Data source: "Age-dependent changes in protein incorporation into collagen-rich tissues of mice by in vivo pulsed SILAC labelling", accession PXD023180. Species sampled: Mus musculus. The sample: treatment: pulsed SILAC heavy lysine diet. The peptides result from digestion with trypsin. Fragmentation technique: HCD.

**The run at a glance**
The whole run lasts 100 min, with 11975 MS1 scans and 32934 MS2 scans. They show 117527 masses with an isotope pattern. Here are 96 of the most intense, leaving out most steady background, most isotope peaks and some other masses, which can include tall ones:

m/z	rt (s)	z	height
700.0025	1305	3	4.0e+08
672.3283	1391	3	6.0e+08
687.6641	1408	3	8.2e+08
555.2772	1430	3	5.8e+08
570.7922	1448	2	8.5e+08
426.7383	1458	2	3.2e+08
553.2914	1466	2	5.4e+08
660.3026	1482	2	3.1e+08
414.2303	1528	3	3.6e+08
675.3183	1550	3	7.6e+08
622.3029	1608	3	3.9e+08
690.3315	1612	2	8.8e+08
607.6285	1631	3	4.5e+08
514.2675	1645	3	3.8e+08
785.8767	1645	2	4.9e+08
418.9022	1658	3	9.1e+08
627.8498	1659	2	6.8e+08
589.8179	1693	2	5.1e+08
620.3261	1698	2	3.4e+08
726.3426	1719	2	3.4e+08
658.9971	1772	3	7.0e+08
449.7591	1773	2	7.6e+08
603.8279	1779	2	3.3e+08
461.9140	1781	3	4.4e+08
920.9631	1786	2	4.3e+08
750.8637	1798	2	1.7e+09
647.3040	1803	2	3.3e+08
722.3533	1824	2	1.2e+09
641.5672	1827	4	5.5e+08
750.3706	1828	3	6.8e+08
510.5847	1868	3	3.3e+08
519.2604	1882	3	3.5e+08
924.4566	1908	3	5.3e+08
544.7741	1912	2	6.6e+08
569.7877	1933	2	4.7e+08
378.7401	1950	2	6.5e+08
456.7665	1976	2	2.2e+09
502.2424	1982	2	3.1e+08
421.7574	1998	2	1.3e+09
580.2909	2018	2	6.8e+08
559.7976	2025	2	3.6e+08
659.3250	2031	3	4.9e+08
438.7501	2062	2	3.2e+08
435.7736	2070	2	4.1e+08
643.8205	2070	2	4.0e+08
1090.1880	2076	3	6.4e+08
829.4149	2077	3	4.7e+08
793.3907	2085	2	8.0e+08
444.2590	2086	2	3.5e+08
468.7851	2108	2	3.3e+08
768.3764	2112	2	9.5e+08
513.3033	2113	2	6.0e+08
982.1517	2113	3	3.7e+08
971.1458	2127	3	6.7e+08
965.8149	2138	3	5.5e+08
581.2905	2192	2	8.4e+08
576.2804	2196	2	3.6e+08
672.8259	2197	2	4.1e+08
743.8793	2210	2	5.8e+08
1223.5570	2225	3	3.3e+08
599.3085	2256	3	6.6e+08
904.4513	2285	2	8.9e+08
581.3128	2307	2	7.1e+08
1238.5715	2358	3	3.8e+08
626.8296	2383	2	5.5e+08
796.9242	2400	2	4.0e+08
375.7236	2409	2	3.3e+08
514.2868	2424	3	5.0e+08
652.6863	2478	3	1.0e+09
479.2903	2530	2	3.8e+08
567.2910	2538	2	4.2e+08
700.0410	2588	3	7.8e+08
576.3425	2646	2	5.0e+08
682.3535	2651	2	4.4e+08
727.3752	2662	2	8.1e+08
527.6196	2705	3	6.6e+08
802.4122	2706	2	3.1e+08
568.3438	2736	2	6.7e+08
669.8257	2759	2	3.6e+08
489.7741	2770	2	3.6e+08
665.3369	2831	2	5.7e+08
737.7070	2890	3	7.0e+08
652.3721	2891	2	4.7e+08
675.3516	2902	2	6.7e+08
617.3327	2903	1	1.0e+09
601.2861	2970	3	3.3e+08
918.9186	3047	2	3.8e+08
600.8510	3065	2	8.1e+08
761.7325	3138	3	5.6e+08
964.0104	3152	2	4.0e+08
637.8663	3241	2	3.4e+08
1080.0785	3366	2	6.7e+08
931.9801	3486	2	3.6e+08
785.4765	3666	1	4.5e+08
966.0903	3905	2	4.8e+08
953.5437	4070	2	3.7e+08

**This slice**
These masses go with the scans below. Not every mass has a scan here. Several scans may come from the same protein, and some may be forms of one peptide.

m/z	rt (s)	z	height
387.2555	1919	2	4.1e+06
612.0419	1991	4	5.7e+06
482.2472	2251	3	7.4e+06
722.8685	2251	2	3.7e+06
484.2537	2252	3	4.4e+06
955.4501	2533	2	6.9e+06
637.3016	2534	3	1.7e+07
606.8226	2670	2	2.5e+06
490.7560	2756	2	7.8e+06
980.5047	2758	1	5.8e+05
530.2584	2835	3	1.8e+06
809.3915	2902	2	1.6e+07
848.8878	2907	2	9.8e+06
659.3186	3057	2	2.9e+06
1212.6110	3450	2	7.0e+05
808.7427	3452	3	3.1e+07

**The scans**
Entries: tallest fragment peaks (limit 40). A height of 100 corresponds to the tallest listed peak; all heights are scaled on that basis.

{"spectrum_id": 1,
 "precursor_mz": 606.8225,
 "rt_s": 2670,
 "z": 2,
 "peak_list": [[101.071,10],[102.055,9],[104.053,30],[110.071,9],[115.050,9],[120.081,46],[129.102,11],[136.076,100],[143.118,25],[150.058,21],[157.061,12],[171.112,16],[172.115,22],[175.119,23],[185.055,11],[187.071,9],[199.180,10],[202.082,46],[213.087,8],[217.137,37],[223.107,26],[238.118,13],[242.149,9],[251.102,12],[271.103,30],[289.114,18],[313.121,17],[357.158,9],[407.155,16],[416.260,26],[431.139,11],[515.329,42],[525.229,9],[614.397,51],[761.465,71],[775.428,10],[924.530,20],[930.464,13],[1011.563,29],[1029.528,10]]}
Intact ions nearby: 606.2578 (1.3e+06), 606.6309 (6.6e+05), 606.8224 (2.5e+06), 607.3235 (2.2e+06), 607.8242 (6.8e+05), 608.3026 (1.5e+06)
Interpretation: SNSYFVVAVAR [almost certain, 99%]
From: Melanotransferrin (Meltf, Q9R0R1)
Labelled peaks:
120.081 → immonium F
136.076 → immonium Y
143.118 → int VA-28
171.112 → int VA
175.119 → y1
185.055 → b2-17
202.082 → b2
223.107 → int SY-28
242.149 → int AVA
251.102 → int SY
271.103 → b3-18
289.114 → b3
416.260 → y4
515.329 → y5
614.397 → y6
761.465 → y7
924.530 → y8
1011.563 → y9

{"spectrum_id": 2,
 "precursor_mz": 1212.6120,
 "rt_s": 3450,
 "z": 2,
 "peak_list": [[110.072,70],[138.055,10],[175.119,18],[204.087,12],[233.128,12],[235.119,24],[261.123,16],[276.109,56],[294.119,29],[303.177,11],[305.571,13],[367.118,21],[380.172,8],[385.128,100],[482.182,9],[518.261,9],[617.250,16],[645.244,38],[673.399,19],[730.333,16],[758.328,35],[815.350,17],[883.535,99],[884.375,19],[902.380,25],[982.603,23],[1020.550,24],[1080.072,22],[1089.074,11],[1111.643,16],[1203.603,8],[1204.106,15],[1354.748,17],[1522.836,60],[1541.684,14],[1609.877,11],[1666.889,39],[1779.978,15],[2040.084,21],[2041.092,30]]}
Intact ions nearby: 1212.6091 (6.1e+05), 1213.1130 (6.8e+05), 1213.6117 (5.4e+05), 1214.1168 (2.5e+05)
Interpretation: SC(cam)HPYLGSPAGWEVPIGSLIQR [almost certain, 99%]
From: Melanotransferrin (Meltf, Q9R0R1)
Labelled peaks:
110.072 → immonium H
175.119 → y1
233.128 → int PY-28
235.119 → int HP
261.123 → int PY
303.177 → y2
367.118 → b3-18
385.128 → b3
482.182 → b4
518.261 → int PYLGS
617.250 → a5
645.244 → b5
673.399 → y6
730.333 → a6
758.328 → b6
815.350 → b7
883.535 → y8
884.375 → b8-18
902.380 → b8
982.603 → y9
1020.550 → y19^2
1080.072 → y20-18^2
1089.074 → y20^2
1111.643 → y10
1203.603 → precursor-18^2
1204.106 → precursor-17^2
1354.748 → y12
1522.836 → y14
1541.684 → b14
1609.877 → y15
1666.889 → y16
1779.978 → y17
2040.084 → y19
2041.092 → y19 isotope

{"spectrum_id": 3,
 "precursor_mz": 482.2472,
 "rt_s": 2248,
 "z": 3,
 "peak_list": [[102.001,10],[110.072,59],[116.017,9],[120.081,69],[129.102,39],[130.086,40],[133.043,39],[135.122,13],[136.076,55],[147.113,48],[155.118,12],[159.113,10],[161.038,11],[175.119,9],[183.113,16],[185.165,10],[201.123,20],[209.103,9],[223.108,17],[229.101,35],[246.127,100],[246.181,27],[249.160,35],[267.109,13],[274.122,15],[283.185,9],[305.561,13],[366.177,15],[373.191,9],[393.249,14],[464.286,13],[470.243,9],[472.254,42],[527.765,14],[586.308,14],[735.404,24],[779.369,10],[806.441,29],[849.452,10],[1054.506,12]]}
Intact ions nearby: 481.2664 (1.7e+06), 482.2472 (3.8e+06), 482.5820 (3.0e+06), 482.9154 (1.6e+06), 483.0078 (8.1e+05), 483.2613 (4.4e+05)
Interpretation: C(cam)LVEHAGDVAFVK [almost certain, 99%]
From: Melanotransferrin (Meltf, Q9R0R1)
Labelled peaks:
110.072 → immonium H
120.081 → immonium F
129.102 → y1-18
130.086 → y1-17
133.043 → a1
147.113 → y1
209.103 → int HA
246.127 → a2
246.181 → y2
267.109 → int EH
274.122 → b2
366.177 → int VEH
373.191 → b3
393.249 → y3
464.286 → y4
472.254 → y9^2
527.765 → y10-18^2
586.308 → y11^2
735.404 → y7
806.441 → y8

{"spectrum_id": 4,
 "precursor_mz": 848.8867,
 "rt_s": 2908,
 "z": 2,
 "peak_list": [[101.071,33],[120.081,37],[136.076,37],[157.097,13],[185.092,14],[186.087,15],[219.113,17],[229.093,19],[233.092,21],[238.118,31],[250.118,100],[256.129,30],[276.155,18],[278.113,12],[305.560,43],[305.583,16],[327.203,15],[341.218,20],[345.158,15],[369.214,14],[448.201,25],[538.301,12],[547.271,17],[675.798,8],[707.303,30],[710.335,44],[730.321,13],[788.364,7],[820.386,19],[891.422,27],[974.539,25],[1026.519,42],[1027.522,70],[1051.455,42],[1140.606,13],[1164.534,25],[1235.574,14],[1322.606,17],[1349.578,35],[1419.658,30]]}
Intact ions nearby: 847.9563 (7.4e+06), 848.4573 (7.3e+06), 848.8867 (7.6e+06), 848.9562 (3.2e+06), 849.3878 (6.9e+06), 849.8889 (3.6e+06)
Interpretation: NYPSALC(cam)ALC(cam)VGDEK [almost certain, 99%]
From: Melanotransferrin (Meltf, Q9R0R1)
Labelled peaks:
136.076 → immonium Y
157.097 → int VG
185.092 → int PS
238.118 → int PSA-18
250.118 → a2
256.129 → int PSA
276.155 → y2
278.113 → b2
345.158 → int ALC(cam)
369.214 → int PSAL
448.201 → y4
547.271 → y5
707.303 → y6
710.335 → y13^2
820.386 → y7
891.422 → y8
1051.455 → y9
1164.534 → y10
1235.574 → y11
1322.606 → y12
1419.658 → y13

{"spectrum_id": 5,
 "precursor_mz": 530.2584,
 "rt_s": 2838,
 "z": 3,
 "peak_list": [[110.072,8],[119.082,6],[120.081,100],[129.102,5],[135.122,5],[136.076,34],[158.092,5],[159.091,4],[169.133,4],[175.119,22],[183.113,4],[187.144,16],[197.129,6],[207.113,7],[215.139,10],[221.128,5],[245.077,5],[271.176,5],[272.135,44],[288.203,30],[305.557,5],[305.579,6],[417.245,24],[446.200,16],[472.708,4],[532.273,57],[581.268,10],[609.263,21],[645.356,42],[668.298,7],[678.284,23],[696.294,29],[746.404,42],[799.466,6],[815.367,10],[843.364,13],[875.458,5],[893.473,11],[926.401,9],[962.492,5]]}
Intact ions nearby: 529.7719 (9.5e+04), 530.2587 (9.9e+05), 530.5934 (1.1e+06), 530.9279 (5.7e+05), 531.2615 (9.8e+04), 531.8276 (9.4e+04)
Interpretation: RDSSYSFTLDELR [almost certain, 99%]
From: Melanotransferrin (Meltf, Q9R0R1)
Labelled peaks:
120.081 → immonium F
136.076 → immonium Y
158.092 → y1-17
175.119 → y1
187.144 → int TL-28
197.129 → int TL-18
215.139 → int TL
245.077 → int DE
271.176 → y2-17
272.135 → b2
288.203 → y2
417.245 → y3
446.200 → b4
472.708 → b8^2
532.273 → y4
581.268 → a5
609.263 → b5
645.356 → y5
668.298 → a6
678.284 → b6-18
696.294 → b6
746.404 → y6
815.367 → a7
843.364 → b7
875.458 → y7-18
893.473 → y7
926.401 → b8-18
962.492 → y8-18

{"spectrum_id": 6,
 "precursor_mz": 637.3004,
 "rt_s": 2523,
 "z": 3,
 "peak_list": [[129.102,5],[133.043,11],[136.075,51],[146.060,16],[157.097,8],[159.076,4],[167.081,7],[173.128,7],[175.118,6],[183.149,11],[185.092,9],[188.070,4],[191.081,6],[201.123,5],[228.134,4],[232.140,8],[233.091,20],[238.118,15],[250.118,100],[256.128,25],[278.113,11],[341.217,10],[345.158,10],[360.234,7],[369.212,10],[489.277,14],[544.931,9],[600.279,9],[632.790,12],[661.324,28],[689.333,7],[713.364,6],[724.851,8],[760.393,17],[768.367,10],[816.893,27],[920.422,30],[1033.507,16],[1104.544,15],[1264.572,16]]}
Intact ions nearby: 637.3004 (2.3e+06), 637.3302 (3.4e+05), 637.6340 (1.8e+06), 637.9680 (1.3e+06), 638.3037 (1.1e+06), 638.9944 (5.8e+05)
Against scan 4, the neutral mass is about 213.12 Da heavier. Shared peaks include scan 4's b2. Shifted by that mass: that scan's y2 to 489.277 (y4 here), y4 to 661.324 (y6 here), y5 to 760.393 (y7 here), y6 to 920.422 (y8 here), y7 to 1033.507 (y9 here).
Interpretation: NYPSALC(cam)ALC(cam)VGDEKGR [almost certain, 99%]
From: Melanotransferrin (Meltf, Q9R0R1)
Labelled peaks:
129.102 → int VG-28
133.043 → immonium C(cam)
136.075 → immonium Y
157.097 → int VG
159.076 → int SA
167.081 → int PS-18
175.118 → y1
185.092 → int PS
232.140 → y2
238.118 → int PSA-18
250.118 → a2
256.128 → int PSA
278.113 → b2
345.158 → int ALC(cam)
360.234 → y3
369.212 → int PSAL
489.277 → y4
544.931 → y15^3
600.279 → int PSALC(cam)A
632.790 → y11^2
661.324 → y6
689.333 → y12^2
724.851 → y13^2
760.393 → y7
768.367 → y14^2
816.893 → y15^2
920.422 → y8
1033.507 → y9
1104.544 → y10
1264.572 → y11

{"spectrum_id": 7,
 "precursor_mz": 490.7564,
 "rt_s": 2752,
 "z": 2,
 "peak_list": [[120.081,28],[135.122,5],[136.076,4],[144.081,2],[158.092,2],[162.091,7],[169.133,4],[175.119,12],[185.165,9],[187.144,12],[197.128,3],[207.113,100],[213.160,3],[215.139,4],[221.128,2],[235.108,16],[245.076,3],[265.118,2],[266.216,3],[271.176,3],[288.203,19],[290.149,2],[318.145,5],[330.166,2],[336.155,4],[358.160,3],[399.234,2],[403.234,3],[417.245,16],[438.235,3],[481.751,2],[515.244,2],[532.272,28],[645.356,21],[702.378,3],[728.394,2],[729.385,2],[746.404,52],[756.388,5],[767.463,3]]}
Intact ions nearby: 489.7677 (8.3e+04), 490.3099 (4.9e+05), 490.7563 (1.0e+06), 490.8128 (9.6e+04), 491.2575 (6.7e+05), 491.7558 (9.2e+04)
Compared with scan 5, this peptide measures about 608.26 Da lighter. Recurring here: scan 5's y1, y2, y3, y4, y5 and y6. Shifted by that mass: scan 5's b7 to 235.108 (b2 here).
Interpretation: SFTLDELR [almost certain, 99%]
From: Melanotransferrin (Meltf, Q9R0R1)
Labelled peaks:
120.081 → immonium F
158.092 → y1-17
175.119 → y1
187.144 → int TL-28
197.128 → int TL-18
207.113 → a2
215.139 → int TL
235.108 → b2
245.076 → int DE
271.176 → y2-17
288.203 → y2
318.145 → b3-18
330.166 → int TLD
336.155 → b3
358.160 → int LDE
399.234 → y3-18
417.245 → y3
438.235 → y7-18^2
481.751 → precursor-18^2
515.244 → y4-17
532.272 → y4
645.356 → y5
728.394 → y6-18
746.404 → y6

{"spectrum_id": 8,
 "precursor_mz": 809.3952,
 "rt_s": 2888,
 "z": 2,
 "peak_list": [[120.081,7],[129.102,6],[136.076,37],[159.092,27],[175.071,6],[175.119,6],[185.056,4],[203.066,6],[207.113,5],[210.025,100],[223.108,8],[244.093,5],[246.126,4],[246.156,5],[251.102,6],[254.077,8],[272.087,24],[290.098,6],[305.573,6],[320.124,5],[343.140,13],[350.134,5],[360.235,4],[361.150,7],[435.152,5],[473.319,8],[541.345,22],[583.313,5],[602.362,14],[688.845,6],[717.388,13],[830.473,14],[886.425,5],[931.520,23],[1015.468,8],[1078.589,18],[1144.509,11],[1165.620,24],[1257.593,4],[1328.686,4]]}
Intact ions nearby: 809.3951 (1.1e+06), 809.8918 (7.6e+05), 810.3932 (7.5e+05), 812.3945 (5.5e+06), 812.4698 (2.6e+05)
Interpretation: DSSYSFTLDELRGK [almost certain, 99%]
From: Melanotransferrin (Meltf, Q9R0R1)
Labelled peaks:
120.081 → immonium F
129.102 → y1-18
136.076 → immonium Y
175.071 → a2
185.056 → b2-18
203.066 → b2
223.108 → int SY-28
251.102 → int SY
272.087 → b3-18
290.098 → b3
360.235 → y3
435.152 → b4-18
473.319 → y4
583.313 → y10^2
602.362 → y5
717.388 → y6
830.473 → y7
931.520 → y8
1078.589 → y9
1165.620 → y10
1328.686 → y11

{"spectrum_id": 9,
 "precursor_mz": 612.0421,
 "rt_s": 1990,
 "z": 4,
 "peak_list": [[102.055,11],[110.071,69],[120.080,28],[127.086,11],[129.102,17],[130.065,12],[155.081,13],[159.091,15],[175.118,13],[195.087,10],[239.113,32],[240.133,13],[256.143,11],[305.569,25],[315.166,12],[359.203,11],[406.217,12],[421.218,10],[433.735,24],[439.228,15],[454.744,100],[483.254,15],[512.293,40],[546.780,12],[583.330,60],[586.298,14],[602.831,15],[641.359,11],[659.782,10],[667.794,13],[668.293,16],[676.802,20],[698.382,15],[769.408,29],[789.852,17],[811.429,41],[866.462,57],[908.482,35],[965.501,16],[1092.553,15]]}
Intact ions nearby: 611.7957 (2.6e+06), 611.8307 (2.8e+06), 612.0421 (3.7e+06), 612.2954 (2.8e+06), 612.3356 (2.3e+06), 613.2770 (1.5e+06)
Interpretation: HTTVFENTNGHNPEPWASHLR with an M+1 precursor [highly likely, 85%]
From: Melanotransferrin (Meltf, Q9R0R1)
Labelled peaks:
102.055 → immonium E
110.071 → immonium H
120.080 → immonium F
159.091 → immonium W
175.118 → y1
195.087 → int GH
239.113 → b2
421.218 → b4-18
433.735 → y7^2
439.228 → b4
512.293 → y4
546.780 → y9^2
583.330 → y5
586.298 → b5
667.794 → b12-18^2
668.293 → b12-17^2
676.802 → b12^2
769.408 → y6
789.852 → b14^2
866.462 → y7
1092.553 → y9

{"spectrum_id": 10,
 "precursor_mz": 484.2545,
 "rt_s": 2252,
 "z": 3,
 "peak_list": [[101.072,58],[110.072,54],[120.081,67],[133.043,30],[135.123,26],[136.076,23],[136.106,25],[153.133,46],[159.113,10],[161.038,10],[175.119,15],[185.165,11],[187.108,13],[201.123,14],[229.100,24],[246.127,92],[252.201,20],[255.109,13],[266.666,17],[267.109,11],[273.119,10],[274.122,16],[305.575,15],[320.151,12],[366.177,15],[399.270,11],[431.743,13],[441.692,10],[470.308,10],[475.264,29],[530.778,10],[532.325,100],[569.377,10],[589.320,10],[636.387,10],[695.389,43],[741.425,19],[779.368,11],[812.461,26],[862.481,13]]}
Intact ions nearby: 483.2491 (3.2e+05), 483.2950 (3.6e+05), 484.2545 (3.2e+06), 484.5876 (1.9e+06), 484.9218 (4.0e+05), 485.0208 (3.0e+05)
Relative to scan 3, this peptide measures about 6.02 Da heavier. The peaks in common include scan 3's b2. Shifted by that mass: scan 3's y1 to 153.133, y2 to 252.201, y3 to 399.270, y4 to 470.308, y7 to 741.425.
Interpretation: C(cam)LVEHAGDVAFVK(+6) [almost certain, 99%]
From: Melanotransferrin (Meltf, Q9R0R1)
Labelled peaks:
110.072 → immonium H
120.081 → immonium F
133.043 → a1
135.123 → y1-18
136.106 → y1-17
153.133 → y1
246.127 → a2
252.201 → y2
267.109 → int EH
274.122 → b2
320.151 → b5^2
366.177 → int VEH
399.270 → y3
441.692 → b8^2
470.308 → y4
475.264 → y9^2
530.778 → y10-18^2
569.377 → y5
589.320 → y11^2
741.425 → y7
812.461 → y8

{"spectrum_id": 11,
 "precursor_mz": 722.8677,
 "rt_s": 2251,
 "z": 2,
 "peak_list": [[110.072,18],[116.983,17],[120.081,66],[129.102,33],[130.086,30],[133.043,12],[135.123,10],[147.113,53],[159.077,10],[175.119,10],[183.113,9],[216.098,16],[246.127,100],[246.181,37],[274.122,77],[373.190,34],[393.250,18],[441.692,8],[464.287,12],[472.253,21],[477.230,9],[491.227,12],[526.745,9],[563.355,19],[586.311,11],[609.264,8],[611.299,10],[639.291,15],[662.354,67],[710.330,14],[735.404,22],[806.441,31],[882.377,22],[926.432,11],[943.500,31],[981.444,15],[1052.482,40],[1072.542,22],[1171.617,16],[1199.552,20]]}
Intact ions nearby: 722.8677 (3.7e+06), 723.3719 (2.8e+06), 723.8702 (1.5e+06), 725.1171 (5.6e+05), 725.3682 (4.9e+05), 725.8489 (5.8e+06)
The same neutral mass as scan 3, in a different charge state and at about the same time. Shared peaks include that scan's y1, y2, y3, y4, y7, y8, y9^2 and y11^2.
Interpretation: C(cam)LVEHAGDVAFVK [almost certain, 99%]
From: Melanotransferrin (Meltf, Q9R0R1)
Labelled peaks:
110.072 → immonium H
120.081 → immonium F
129.102 → y1-18
130.086 → y1-17
133.043 → a1
147.113 → y1
246.127 → a2
246.181 → y2
274.122 → b2
373.190 → b3
393.250 → y3
441.692 → b8^2
464.287 → y4
472.253 → y9^2
491.227 → b9^2
526.745 → b10^2
563.355 → y5
586.311 → y11^2
611.299 → a5
639.291 → b5
710.330 → b6
735.404 → y7
806.441 → y8
882.377 → b8
943.500 → y9
981.444 → b9
1052.482 → b10
1072.542 → y10
1171.617 → y11
1199.552 → b11

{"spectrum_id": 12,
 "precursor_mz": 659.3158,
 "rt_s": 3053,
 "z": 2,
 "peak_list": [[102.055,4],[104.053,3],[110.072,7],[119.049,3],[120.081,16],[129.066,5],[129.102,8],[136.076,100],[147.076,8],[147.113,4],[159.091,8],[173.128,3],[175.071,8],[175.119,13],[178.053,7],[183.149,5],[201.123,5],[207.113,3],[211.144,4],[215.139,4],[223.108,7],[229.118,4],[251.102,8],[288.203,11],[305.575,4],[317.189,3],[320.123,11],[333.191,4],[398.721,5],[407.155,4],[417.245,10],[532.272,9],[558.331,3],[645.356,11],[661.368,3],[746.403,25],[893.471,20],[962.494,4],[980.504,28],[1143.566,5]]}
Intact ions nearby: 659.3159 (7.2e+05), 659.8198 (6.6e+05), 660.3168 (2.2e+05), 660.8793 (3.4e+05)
Compared with scan 5, the neutral mass is about 271.14 Da lighter. Recurring here: that scan's y1, y2, y3, y4, y5, y6 and y7.
Interpretation: SSYSFTLDELR [highly likely, 90%]
From: Melanotransferrin (Meltf, Q9R0R1)
Labelled peaks:
102.055 → immonium E
120.081 → immonium F
136.076 → immonium Y
147.076 → a2
175.071 → b2
175.119 → y1
201.123 → int LD-28
215.139 → int TL
223.108 → int SY-28
229.118 → int LD
251.102 → int SY
288.203 → y2
320.123 → b3-18
407.155 → b4-18
417.245 → y3
532.272 → y4
645.356 → y5
746.403 → y6
893.471 → y7
962.494 → y8-18
980.504 → y8
1143.566 → y9

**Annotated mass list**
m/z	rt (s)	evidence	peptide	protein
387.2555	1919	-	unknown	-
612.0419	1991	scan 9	HTTVFENTNGHNPEPWASHLR with an M+1 precursor	Meltf
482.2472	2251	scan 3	C(cam)LVEHAGDVAFVK	Meltf
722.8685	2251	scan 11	C(cam)LVEHAGDVAFVK	Meltf
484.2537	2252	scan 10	C(cam)LVEHAGDVAFVK(+6)	Meltf
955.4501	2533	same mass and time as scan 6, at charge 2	NYPSALC(cam)ALC(cam)VGDEKGR	Meltf
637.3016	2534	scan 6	NYPSALC(cam)ALC(cam)VGDEKGR	Meltf
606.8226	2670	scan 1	SNSYFVVAVAR	Meltf
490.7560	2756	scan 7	SFTLDELR	Meltf
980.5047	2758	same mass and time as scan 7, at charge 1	SFTLDELR	Meltf
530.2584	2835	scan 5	RDSSYSFTLDELR	Meltf
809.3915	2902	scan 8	DSSYSFTLDELRGK	Meltf
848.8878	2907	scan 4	NYPSALC(cam)ALC(cam)VGDEK	Meltf
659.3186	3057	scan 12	SSYSFTLDELR	Meltf
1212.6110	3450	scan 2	SC(cam)HPYLGSPAGWEVPIGSLIQR	Meltf
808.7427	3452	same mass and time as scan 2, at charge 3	SC(cam)HPYLGSPAGWEVPIGSLIQR	Meltf

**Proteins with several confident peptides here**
- Scans 1, 2, 3, 4, 5, 6, 7, 8, 9, 10, 11 and 12: 10 peptides of Melanotransferrin (Meltf, Q9R0R1). These scans cover residues 448-473, 475-496, 526-542 and 562-595 of its 738 residues.